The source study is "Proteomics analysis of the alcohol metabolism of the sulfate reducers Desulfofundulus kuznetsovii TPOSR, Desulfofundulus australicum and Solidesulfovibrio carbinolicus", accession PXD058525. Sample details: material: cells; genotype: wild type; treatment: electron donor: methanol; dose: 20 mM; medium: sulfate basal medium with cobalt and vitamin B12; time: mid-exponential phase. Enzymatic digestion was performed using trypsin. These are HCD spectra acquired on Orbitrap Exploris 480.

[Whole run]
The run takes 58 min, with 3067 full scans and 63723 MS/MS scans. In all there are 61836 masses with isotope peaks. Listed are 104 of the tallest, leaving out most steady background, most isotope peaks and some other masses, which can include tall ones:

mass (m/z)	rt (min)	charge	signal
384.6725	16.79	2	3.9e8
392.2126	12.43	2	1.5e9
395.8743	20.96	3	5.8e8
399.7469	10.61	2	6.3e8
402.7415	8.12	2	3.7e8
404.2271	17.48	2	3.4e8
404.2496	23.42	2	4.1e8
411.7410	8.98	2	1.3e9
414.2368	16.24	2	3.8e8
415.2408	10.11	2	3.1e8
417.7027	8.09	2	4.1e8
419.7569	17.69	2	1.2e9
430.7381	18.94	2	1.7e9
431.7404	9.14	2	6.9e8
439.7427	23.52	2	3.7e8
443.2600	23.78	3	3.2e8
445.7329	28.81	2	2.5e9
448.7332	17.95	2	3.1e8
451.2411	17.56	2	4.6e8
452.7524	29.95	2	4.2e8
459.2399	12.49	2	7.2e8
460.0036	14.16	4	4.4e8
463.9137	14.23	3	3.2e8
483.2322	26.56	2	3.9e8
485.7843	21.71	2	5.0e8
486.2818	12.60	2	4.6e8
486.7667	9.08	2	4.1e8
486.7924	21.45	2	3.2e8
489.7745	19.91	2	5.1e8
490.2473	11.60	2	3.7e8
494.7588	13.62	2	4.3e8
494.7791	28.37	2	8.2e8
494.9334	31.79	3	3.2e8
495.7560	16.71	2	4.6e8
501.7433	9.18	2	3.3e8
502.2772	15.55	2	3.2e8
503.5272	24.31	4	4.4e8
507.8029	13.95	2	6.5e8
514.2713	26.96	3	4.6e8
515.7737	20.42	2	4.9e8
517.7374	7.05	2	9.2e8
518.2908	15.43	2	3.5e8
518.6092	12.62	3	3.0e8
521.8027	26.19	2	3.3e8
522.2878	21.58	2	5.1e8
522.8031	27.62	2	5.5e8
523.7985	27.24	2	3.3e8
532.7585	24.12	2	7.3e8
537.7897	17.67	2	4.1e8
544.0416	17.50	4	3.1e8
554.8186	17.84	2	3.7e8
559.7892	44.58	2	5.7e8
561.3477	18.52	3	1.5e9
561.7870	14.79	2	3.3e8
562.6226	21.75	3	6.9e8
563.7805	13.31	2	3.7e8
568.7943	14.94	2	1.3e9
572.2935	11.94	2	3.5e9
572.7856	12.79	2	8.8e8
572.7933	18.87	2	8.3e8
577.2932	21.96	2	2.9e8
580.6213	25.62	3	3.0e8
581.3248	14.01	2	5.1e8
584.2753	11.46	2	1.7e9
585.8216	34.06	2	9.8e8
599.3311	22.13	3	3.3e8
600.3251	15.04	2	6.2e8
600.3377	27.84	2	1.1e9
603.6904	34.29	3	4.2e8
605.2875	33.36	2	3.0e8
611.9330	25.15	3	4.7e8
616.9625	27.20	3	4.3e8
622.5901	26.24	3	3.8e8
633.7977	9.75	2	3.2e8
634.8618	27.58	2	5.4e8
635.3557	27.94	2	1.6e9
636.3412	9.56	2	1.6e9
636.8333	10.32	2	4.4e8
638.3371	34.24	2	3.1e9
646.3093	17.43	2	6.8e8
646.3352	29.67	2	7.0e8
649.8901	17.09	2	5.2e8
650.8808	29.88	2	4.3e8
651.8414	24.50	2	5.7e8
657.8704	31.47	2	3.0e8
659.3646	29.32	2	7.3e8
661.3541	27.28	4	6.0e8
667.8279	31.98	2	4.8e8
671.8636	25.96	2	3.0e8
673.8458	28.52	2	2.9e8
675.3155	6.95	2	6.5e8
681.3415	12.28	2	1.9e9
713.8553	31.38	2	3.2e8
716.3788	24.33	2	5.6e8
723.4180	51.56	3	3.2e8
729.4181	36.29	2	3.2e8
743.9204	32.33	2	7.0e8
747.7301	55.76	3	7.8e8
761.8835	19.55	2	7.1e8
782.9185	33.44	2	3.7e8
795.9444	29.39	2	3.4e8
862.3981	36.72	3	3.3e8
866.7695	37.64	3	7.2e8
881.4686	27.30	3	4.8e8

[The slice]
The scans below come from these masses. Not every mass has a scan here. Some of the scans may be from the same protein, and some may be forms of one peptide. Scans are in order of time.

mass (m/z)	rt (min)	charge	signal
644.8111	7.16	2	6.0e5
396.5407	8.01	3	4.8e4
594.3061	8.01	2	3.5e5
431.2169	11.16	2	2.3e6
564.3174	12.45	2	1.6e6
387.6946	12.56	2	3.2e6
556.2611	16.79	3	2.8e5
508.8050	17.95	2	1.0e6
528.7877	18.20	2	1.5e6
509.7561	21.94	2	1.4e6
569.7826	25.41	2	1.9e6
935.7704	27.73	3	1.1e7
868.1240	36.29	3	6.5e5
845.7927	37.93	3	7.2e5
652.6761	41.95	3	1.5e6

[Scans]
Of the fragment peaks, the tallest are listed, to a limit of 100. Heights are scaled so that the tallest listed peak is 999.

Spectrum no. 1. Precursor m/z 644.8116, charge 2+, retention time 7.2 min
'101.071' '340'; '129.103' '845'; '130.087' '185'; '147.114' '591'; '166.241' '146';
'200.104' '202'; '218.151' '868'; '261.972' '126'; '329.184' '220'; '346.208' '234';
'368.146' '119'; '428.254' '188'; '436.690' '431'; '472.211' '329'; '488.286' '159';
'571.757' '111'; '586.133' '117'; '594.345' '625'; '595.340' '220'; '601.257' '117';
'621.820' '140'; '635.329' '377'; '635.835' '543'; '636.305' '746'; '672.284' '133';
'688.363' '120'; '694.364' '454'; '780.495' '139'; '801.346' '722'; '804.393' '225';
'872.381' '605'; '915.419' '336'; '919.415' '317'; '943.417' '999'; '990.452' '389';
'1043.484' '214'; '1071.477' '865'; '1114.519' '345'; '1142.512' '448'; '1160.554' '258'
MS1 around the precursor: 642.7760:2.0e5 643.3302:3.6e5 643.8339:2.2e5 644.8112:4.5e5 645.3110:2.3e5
Peptide candidates: {"REGEEAEAAQAK": "99%"}
Peak labels: 101.071 [Imm-Q]; 129.103 [y1-H2O]; 130.087 [y1-NH3]; 147.114 [y1]; 200.104 [AQ internal]; 218.151 [y2]; 329.184 [y3-NH3]; 346.208 [y3]; 436.690 [b8^2]; 472.211 [b4]; 488.286 [y5]; 571.757 [b11^2]; 601.257 [b5]; 636.305 [precursor-NH3^2]; 672.284 [b6]; 688.363 [y7]; 801.346 [b7]; 872.381 [b8]; 915.419 [a9]; 943.417 [b9]; 1043.484 [a10]; 1071.477 [b10]; 1114.519 [y11-H2O]; 1142.512 [b11]

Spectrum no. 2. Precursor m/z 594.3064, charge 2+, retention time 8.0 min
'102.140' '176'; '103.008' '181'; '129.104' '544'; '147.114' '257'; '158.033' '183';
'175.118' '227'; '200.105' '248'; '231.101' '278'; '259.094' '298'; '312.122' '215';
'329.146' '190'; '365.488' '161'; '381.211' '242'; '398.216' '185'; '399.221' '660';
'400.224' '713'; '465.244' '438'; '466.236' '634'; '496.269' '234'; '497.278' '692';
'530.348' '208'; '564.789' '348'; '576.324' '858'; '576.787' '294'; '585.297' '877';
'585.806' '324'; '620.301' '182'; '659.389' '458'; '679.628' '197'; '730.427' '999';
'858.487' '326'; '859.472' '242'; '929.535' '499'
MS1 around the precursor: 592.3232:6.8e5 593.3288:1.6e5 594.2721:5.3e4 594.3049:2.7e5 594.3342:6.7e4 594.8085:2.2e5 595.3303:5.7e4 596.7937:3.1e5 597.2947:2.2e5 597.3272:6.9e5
Peptide candidates: {"EEAQAENIRK": "98%"}
Peak labels: 129.104 [y1-H2O]; 147.114 [y1]; 231.101 [a2]; 259.094 [b2]; 312.122 [b3-H2O]; 329.146 [EAQ internal]; 530.348 [y4]; 585.297 [precursor-H2O^2]; 659.389 [y5]; 730.427 [y6]; 858.487 [y7]; 929.535 [y8]

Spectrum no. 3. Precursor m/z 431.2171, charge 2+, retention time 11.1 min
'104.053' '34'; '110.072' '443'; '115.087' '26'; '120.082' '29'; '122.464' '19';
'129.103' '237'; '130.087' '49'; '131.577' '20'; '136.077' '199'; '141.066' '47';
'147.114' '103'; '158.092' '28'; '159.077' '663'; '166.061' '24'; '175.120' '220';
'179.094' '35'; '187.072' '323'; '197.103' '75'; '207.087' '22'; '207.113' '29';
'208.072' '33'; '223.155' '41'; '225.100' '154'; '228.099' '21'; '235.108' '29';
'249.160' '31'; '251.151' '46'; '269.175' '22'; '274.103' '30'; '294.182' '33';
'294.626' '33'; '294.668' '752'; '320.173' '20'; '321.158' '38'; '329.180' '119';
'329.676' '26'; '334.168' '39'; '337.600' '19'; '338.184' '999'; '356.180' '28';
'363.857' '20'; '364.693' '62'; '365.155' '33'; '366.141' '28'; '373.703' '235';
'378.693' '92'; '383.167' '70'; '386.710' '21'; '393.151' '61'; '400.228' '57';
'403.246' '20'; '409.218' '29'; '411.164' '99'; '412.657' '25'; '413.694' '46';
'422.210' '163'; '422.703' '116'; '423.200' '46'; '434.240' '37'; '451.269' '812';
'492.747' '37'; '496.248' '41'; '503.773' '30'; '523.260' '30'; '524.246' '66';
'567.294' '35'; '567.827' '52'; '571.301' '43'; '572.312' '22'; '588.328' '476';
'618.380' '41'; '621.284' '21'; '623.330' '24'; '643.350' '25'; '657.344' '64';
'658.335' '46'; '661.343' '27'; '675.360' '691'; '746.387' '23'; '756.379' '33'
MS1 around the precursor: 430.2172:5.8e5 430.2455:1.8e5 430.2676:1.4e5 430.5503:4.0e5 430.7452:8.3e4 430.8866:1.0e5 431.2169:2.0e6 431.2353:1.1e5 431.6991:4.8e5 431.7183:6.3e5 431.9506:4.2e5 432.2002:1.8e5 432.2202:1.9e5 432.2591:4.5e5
Peptide candidates: {"DASHLYR": "99%"}
Peak labels: 110.072 [Imm-H]; 136.077 [Imm-Y]; 158.092 [y1-NH3]; 159.077 [a2]; 175.120 [y1]; 187.072 [b2]; 197.103 [SH-CO internal]; 207.087 [SH-H2O internal]; 223.155 [HL-CO internal]; 225.100 [SH internal]; 251.151 [HL internal]; 274.103 [b3]; 294.668 [y4^2]; 320.173 [y2-H2O]; 321.158 [y2-NH3]; 329.180 [y5-H2O^2]; 338.184 [y2]; 373.703 [y6^2]; 383.167 [a4]; 393.151 [b4-H2O]; 409.218 [ASHL internal]; 411.164 [b4]; 422.210 [precursor-H2O^2]; 422.703 [precursor-NH3^2]; 434.240 [y3-NH3]; 451.269 [y3]; 524.246 [b5]; 571.301 [y4-NH3]; 588.328 [y4]; 657.344 [y5-H2O]; 658.335 [y5-NH3]; 675.360 [y5]

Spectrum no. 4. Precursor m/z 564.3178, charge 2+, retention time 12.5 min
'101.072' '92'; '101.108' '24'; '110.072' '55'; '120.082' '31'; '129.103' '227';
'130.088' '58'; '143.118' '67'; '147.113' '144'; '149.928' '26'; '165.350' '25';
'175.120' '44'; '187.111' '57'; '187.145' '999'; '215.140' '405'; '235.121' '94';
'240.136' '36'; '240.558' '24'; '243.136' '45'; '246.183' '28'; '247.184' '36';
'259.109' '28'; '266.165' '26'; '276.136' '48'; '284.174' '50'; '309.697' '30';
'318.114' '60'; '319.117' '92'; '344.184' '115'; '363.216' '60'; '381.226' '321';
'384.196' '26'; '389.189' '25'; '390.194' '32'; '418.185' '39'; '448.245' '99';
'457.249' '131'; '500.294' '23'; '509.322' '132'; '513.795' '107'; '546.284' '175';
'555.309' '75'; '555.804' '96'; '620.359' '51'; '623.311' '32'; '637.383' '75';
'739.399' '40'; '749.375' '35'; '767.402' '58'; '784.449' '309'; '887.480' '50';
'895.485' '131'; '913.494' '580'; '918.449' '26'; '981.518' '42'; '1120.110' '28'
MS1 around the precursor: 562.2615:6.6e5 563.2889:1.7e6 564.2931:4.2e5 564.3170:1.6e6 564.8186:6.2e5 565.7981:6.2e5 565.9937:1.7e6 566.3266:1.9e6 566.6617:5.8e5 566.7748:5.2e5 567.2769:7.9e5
Peptide candidates: {"TLEFQKPHK": "99%"}
Peak labels: 101.072 [Imm-Q]; 101.108 [Imm-K]; 110.072 [Imm-H]; 120.082 [Imm-F]; 129.103 [y1-H2O]; 130.088 [y1-NH3]; 147.113 [y1]; 187.145 [a2]; 215.140 [b2]; 235.121 [PH internal]; 243.136 [LE internal]; 266.165 [y2-H2O]; 276.136 [FQ internal]; 284.174 [y2]; 344.184 [b3]; 363.216 [y3-H2O]; 381.226 [y3]; 448.245 [y7-H2O^2]; 457.249 [y7^2]; 509.322 [y4]; 513.795 [y8^2]; 555.309 [precursor-H2O^2]; 555.804 [precursor-NH3^2]; 620.359 [y5-NH3]; 637.383 [y5]; 784.449 [y6]; 895.485 [y7-H2O]; 913.494 [y7]; 981.518 [b8]

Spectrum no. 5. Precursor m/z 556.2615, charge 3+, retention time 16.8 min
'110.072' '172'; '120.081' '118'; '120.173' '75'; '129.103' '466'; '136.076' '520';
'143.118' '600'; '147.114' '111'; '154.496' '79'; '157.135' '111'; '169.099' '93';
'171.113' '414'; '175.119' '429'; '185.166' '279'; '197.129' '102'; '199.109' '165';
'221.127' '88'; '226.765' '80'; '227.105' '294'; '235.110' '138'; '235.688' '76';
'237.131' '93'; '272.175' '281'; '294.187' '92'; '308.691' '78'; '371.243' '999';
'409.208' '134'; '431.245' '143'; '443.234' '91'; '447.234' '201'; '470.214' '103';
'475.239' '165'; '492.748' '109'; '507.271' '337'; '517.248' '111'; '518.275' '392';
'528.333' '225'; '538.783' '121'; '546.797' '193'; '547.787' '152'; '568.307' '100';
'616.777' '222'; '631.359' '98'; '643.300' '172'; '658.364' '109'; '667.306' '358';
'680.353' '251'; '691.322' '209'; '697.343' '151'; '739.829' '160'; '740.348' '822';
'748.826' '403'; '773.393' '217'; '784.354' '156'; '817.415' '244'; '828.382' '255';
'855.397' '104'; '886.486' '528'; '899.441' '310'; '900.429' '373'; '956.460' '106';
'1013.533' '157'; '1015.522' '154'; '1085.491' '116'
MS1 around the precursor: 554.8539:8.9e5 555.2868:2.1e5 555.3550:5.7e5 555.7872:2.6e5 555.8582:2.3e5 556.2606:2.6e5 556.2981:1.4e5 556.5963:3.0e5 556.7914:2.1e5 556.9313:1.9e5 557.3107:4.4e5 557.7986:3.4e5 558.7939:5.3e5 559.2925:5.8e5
Peptide candidates: {"VAYTFEQHTDYHR": "99%"}
Peak labels: 110.072 [Imm-H]; 120.081 [Imm-F]; 136.076 [Imm-Y]; 143.118 [a2]; 171.113 [b2]; 175.119 [y1]; 470.214 [y7-NH3^2]; 475.239 [y3]; 616.777 [y9^2]; 667.306 [y10^2]; 691.322 [y5]; 739.829 [y11-H2O^2]; 748.826 [y11^2]; 784.354 [y12^2]; 828.382 [y6]; 1085.491 [y8]

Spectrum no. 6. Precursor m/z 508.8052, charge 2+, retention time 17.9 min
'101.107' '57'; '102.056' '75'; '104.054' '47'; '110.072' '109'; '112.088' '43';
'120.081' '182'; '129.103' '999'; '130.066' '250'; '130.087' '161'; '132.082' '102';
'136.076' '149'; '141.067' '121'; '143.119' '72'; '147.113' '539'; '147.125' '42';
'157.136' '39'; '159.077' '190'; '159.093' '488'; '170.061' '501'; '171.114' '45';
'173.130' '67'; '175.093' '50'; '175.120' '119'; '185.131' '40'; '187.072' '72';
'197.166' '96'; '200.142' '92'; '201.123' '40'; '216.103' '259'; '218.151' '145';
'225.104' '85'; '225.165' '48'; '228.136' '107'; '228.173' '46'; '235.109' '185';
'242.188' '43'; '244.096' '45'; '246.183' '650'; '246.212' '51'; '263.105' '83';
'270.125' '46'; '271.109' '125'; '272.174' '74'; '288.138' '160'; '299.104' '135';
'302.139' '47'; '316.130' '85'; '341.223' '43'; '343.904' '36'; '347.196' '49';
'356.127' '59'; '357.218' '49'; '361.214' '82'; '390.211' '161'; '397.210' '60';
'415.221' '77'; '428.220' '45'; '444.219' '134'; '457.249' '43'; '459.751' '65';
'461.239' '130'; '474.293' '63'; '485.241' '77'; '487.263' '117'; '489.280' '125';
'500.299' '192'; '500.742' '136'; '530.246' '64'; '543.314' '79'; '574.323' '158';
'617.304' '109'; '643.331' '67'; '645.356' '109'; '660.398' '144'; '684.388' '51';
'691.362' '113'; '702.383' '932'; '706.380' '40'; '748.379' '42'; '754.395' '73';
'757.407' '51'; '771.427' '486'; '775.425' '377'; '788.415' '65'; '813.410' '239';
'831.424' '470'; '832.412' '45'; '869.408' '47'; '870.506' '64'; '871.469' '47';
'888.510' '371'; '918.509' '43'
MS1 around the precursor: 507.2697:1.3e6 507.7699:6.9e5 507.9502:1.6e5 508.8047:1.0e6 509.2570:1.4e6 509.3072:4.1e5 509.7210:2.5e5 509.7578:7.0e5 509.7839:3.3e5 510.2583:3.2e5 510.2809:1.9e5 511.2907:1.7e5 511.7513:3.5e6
Peptide candidates: {"KLDSVIDVK": "99%"}
Peak labels: 101.107 [a1]; 129.103 [y1-H2O]; 130.087 [y1-NH3]; 147.113 [y1]; 225.165 [b2-NH3]; 228.173 [y2-H2O]; 242.188 [b2]; 246.183 [y2]; 302.139 [DSV internal]; 357.218 [b3]; 361.214 [y3]; 415.221 [LDSV internal]; 474.293 [y4]; 500.299 [precursor-NH3^2]; 543.314 [b5]; 660.398 [y6]; 754.395 [b7-NH3]; 757.407 [y7-H2O]; 771.427 [b7]; 775.425 [y7]; 870.506 [b8]; 871.469 [y8-NH3]; 888.510 [y8]

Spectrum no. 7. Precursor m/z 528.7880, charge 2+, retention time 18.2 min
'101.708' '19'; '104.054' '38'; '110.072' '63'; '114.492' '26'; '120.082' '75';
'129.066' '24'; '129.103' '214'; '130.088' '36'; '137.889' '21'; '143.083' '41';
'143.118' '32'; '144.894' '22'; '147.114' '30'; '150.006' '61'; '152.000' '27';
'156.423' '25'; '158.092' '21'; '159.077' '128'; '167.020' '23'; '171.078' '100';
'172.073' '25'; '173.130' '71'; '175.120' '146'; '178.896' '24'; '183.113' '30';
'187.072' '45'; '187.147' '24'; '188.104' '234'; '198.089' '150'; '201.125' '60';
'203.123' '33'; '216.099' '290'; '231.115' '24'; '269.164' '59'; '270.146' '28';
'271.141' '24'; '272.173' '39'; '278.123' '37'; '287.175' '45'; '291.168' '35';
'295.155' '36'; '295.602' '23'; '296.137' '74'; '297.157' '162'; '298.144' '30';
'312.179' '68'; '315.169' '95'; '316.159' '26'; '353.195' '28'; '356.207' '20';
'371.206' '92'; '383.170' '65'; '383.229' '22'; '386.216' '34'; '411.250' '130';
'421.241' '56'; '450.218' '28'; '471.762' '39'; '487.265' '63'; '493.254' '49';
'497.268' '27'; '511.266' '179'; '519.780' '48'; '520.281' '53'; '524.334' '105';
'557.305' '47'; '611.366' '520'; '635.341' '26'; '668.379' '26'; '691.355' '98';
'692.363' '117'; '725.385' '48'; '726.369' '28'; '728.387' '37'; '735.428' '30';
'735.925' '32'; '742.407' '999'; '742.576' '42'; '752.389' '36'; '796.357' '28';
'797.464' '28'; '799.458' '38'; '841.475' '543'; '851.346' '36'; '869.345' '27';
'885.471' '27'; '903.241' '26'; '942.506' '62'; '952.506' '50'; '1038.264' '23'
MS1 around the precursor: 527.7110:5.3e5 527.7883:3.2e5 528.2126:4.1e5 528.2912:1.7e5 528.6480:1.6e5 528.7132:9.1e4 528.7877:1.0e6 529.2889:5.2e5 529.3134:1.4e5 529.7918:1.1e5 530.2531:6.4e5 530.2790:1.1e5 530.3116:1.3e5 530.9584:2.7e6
Peptide candidates: {"NTVMSIVHR": "99%"}
Peak labels: 104.054 [Imm-M]; 110.072 [Imm-H]; 158.092 [y1-NH3]; 173.130 [TV-CO internal]; 175.120 [y1]; 183.113 [TV-H2O internal]; 188.104 [a2]; 198.089 [b2-H2O]; 201.125 [TV internal]; 203.123 [VM-CO internal]; 216.099 [b2]; 231.115 [VM internal]; 287.175 [a3]; 295.155 [y2-NH3]; 297.157 [b3-H2O]; 298.144 [b3-NH3]; 312.179 [y2]; 315.169 [b3]; 411.250 [y3]; 421.241 [y7^2]; 471.762 [y8^2]; 519.780 [precursor-H2O^2]; 520.281 [precursor-NH3^2]; 524.334 [y4]; 611.366 [y5]; 725.385 [y6-NH3]; 742.407 [y6]; 841.475 [y7]

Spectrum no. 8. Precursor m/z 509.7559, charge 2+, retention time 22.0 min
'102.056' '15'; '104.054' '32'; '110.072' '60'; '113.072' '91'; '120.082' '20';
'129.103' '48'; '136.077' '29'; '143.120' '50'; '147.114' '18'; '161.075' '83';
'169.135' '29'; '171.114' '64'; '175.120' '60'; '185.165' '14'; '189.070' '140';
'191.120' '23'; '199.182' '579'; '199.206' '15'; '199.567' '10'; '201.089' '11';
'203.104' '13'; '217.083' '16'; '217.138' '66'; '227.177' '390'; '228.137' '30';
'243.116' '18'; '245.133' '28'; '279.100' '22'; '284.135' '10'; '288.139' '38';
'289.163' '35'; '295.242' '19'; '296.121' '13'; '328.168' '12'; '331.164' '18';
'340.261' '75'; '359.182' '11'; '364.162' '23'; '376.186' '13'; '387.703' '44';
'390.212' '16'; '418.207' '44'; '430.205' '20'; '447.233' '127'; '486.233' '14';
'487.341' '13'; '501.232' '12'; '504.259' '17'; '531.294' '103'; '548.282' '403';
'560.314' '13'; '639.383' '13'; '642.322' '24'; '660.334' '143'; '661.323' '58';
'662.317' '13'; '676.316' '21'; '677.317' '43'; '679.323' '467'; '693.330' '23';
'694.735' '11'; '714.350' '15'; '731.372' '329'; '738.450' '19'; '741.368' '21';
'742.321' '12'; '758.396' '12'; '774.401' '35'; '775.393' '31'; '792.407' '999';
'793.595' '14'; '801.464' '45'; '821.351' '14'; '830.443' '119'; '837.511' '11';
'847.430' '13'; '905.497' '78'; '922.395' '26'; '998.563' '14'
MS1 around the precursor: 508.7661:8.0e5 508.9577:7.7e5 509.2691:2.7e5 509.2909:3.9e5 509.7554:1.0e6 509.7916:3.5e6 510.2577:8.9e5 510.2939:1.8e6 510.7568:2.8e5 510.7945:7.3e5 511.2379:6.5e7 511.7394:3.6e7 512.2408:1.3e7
Peptide candidates: {"GMVAELENR": "99%"}
Peak labels: 102.056 [Imm-E]; 104.054 [Imm-M]; 161.075 [a2]; 175.120 [y1]; 189.070 [b2]; 288.139 [b3]; 289.163 [y2]; 418.207 [y3]; 531.294 [y4]; 642.322 [y5-H2O]; 660.334 [y5]; 714.350 [y6-NH3]; 731.372 [y6]; 830.443 [y7]
Likely interfering peptide: IILMTGGGTR, charge 2, m/z 509.79; its peaks: 227.177 [b2]; 340.261 [b3]; 390.212 [y4]; 447.233 [y5]; 548.282 [y6]; 679.323 [y7]; 792.407 [y8]; 905.497 [y9]

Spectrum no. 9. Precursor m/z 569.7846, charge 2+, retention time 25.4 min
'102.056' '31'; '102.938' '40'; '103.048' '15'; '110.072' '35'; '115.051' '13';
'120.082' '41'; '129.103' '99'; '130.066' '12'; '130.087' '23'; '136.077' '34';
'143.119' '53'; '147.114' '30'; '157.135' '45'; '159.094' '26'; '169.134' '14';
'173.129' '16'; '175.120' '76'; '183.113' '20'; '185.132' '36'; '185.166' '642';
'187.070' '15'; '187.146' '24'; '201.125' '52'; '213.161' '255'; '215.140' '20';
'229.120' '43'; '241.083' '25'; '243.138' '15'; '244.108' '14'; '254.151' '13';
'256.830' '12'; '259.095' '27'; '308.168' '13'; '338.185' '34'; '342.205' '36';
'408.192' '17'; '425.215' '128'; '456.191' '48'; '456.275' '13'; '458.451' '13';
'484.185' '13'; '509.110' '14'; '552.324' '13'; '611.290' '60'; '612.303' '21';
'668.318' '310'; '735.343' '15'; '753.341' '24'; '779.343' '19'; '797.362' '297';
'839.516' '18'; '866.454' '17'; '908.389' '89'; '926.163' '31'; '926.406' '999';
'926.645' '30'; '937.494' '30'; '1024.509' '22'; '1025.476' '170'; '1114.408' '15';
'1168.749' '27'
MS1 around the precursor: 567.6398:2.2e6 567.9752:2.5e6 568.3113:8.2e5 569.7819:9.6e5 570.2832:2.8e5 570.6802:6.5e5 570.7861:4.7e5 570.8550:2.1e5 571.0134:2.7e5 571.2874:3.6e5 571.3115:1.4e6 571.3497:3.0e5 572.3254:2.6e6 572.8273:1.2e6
Peptide candidates: {"LVEEGWSYR": "99%"}
Peak labels: 102.056 [Imm-E]; 136.077 [Imm-Y]; 159.094 [Imm-W]; 175.120 [y1]; 185.166 [a2]; 201.125 [VE-CO internal]; 213.161 [b2]; 229.120 [VE internal]; 241.083 [EE-H2O internal]; 244.108 [GW internal]; 259.095 [EE internal]; 338.185 [y2]; 342.205 [b3]; 408.192 [y3-NH3]; 425.215 [y3]; 611.290 [y4]; 668.318 [y5]; 797.362 [y6]; 908.389 [y7-H2O]; 926.406 [y7]; 1025.476 [y8]

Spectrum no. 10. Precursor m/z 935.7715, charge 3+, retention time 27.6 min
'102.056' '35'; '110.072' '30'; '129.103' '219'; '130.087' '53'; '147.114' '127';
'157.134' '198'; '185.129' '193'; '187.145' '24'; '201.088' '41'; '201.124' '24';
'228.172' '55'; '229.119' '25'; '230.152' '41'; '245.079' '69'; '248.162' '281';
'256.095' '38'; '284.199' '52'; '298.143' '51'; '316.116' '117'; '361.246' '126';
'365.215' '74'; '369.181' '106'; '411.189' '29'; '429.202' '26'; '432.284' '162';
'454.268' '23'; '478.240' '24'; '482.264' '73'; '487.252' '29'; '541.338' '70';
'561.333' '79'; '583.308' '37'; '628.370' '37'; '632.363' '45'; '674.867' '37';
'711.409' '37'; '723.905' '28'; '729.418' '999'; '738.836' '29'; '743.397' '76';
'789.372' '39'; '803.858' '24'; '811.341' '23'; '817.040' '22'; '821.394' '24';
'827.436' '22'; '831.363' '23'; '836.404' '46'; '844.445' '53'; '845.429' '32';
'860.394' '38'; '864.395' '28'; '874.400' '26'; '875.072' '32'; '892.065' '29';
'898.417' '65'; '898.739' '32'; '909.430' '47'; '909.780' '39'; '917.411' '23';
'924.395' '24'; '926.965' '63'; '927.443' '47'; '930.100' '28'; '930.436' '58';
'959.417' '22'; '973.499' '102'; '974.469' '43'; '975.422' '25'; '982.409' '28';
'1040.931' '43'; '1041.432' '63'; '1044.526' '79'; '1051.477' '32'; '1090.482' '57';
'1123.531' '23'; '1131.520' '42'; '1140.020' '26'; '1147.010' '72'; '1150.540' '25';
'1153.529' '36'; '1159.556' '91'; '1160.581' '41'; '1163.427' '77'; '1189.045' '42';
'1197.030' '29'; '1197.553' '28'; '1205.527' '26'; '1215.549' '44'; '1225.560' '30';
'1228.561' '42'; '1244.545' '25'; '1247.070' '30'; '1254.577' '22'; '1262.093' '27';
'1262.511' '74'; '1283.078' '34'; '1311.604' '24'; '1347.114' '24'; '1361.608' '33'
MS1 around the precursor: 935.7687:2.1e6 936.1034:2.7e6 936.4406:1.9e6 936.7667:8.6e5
Peptide candidates: no peptide assigned

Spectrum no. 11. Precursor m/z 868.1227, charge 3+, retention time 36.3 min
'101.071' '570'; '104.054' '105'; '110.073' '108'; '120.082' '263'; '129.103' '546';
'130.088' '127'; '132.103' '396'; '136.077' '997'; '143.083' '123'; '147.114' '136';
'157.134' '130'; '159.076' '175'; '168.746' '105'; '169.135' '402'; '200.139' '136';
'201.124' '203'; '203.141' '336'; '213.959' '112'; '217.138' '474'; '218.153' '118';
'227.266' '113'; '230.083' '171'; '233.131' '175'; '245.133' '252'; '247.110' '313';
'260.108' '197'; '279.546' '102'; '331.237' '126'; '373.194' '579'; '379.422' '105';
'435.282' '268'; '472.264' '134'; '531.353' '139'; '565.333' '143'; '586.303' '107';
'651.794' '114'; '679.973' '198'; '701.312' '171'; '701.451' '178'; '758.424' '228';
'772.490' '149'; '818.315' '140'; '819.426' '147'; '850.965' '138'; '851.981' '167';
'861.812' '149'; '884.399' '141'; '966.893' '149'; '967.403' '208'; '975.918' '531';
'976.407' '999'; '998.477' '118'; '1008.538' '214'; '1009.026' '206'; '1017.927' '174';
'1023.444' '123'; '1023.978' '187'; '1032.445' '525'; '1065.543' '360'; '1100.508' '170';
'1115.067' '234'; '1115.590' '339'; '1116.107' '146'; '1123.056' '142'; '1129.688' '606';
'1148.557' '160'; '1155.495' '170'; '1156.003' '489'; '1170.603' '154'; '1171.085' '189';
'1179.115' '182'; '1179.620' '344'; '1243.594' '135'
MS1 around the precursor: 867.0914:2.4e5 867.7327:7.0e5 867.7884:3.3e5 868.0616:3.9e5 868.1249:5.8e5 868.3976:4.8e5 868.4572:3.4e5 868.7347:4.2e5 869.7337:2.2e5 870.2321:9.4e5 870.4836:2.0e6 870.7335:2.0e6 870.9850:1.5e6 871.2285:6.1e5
Peptide candidates: {"LMQVNWEGEKEQPYPAGLSILAK isolated at M+1": "99%"}
Peak labels: 101.071 [Imm-Q]; 104.054 [Imm-M]; 129.103 [y1-H2O]; 130.088 [y1-NH3]; 136.077 [Imm-Y]; 147.114 [y1]; 200.139 [y2-H2O]; 201.124 [y2-NH3]; 217.138 [a2]; 218.153 [y2]; 245.133 [b2]; 331.237 [y3]; 373.194 [b3]; 435.282 [y9^2]; 472.264 [b4]; 531.353 [y5]; 565.333 [y11^2]; 586.303 [b5]; 701.451 [y7]; 772.490 [y8]; 850.965 [y16^2]; 884.399 [b7-NH3]; 1008.538 [y18^2]; 1065.543 [y19^2]; 1115.067 [y20^2]; 1170.603 [y21-NH3^2]; 1179.115 [y21^2]; 1179.620 [y21^2 13C]

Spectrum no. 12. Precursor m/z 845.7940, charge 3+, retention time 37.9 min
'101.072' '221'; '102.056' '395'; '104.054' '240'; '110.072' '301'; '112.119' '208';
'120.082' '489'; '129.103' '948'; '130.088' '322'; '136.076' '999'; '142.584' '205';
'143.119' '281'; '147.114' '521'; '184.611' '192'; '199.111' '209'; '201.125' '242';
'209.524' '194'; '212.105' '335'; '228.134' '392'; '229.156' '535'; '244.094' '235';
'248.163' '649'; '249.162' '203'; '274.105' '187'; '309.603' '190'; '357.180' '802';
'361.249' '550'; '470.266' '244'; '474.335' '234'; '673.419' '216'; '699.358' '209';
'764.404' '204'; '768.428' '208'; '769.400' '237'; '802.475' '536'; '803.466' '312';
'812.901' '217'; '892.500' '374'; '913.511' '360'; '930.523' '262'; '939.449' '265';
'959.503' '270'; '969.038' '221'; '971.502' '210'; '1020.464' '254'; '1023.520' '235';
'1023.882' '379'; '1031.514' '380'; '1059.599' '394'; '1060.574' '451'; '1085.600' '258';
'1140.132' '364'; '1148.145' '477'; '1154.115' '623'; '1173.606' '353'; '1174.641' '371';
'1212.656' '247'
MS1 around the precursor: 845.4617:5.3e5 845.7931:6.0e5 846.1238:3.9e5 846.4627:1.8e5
Peptide candidates: {"INEILDKTSAYLNEQEQAIITK isolated at M+1": "99%"}
Peak labels: 101.072 [Imm-Q]; 102.056 [Imm-E]; 129.103 [y1-H2O]; 130.088 [y1-NH3]; 136.076 [Imm-Y]; 147.114 [y1]; 228.134 [b2]; 229.156 [y4-NH3^2]; 244.094 [NE internal]; 248.163 [y2]; 357.180 [b3]; 361.249 [y3]; 470.266 [b4]; 474.335 [y4]; 673.419 [y6]; 802.475 [y7]; 913.511 [y8-NH3]; 930.523 [y8]; 1085.600 [b10]; 1154.115 [y20^2]; 1173.606 [y10]

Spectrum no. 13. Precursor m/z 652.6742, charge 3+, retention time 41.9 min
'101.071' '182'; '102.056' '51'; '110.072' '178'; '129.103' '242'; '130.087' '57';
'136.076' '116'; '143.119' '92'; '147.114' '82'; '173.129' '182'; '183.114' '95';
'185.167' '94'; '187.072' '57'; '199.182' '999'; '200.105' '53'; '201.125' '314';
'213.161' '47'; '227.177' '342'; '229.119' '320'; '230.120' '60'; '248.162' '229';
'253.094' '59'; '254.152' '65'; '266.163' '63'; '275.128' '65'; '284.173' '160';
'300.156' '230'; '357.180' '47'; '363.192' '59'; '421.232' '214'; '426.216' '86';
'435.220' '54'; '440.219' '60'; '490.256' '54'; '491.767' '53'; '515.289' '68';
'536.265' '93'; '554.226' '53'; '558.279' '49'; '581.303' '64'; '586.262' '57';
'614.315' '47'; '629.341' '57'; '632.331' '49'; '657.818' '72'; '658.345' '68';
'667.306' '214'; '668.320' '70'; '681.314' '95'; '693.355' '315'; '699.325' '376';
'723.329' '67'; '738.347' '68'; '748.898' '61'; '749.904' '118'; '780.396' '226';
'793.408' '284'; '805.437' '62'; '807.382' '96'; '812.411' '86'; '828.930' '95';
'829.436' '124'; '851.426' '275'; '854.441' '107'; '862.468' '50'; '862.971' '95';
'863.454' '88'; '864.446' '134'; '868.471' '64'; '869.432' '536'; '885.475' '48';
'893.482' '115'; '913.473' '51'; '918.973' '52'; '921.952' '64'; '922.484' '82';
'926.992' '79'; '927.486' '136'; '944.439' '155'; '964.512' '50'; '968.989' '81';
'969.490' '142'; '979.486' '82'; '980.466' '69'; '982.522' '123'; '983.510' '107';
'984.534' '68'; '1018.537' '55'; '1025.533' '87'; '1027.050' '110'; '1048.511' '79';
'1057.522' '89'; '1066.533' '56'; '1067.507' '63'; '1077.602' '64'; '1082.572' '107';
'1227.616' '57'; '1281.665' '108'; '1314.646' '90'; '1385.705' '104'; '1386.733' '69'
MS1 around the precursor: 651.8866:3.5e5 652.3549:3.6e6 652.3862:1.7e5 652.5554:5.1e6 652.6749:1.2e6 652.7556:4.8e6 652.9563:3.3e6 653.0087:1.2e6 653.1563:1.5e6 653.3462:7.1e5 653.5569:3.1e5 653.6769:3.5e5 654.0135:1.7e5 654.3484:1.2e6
Peptide candidates: {"LDAASIASGLLHDTVEDTK": "99%"}
Peak labels: 102.056 [Imm-E]; 110.072 [Imm-H]; 129.103 [y1-H2O]; 130.087 [y1-NH3]; 147.114 [y1]; 201.125 [a2]; 229.119 [b2]; 248.162 [y2]; 300.156 [b3]; 363.192 [y3]; 440.219 [b5-H2O]; 614.315 [y11^2]; 657.818 [y12^2]; 693.355 [y13^2]; 749.904 [y14^2]; 793.408 [y15^2]; 807.382 [y7]; 828.930 [y16^2]; 829.436 [y16^2 13C]; 864.446 [y17^2]; 921.952 [y18^2]; 944.439 [y8]; 1057.522 [y9]; 1227.616 [y11]; 1314.646 [y12]; 1385.705 [y13]
Likely interfering peptide: IILVDHSDLAQSLENLSKGELIGIYDHHK, charge 5, m/z 652.35; its peaks: 227.177 [b2]; 284.173 [y2]; 421.232 [y3]; 536.265 [y4]; 699.325 [y5]; 812.411 [y6]; 869.432 [y7]; 893.482 [b8]; 982.522 [y8]; 1077.602 [b10]; 1281.665 [y11]

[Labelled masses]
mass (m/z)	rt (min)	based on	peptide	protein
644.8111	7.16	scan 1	REGEEAEAAQAK	GTP pyrophosphokinase (A0A4P6HI20)
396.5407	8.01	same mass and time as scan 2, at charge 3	EEAQAENIRK	GTP pyrophosphokinase (A0A4P6HI20)
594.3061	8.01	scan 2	EEAQAENIRK	GTP pyrophosphokinase (A0A4P6HI20)
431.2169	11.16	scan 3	DASHLYR	GTP pyrophosphokinase (A0A4P6HI20)
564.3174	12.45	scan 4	TLEFQKPHK	GTP pyrophosphokinase (A0A4P6HI20)
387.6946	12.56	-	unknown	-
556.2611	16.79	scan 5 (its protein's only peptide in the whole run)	VAYTFEQHTDYHR	gatA (rests on one peptide)
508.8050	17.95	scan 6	KLDSVIDVK	GTP pyrophosphokinase (A0A4P6HI20)
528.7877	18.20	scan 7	NTVMSIVHR	DNA resolvase (A0A4V0YRF2)
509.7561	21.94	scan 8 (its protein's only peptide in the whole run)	GMVAELENR	Hemerythrin (A0A4P6HN65) (rests on one peptide)
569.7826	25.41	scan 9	LVEEGWSYR	DNA resolvase (A0A4V0YRF2)
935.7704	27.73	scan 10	unknown	-
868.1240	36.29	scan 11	LMQVNWEGEKEQPYPAGLSILAK isolated at M+1	GTP pyrophosphokinase (A0A4P6HI20)
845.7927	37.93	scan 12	INEILDKTSAYLNEQEQAIITK isolated at M+1	GTP pyrophosphokinase (A0A4P6HI20)
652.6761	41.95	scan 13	LDAASIASGLLHDTVEDTK	GTP pyrophosphokinase (A0A4P6HI20)

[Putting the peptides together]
- Scans 1, 2, 3, 4, 6, 11, 12 and 13: 8 peptides of GTP pyrophosphokinase (C3Y92_03995, A0A4P6HI20, Solidesulfovibrio carbinolicus). These scans cover residues 4-25, 61-79, 112-121, 146-154, 548-559, 632-654, 697-703 and 710-718 of its 740 residues.
- Scans 7 and 9: 2 peptides of DNA resolvase (C3Y92_20120, A0A4V0YRF2, Solidesulfovibrio carbinolicus). These scans cover residues 169-177 and 188-196 of its 206 residues.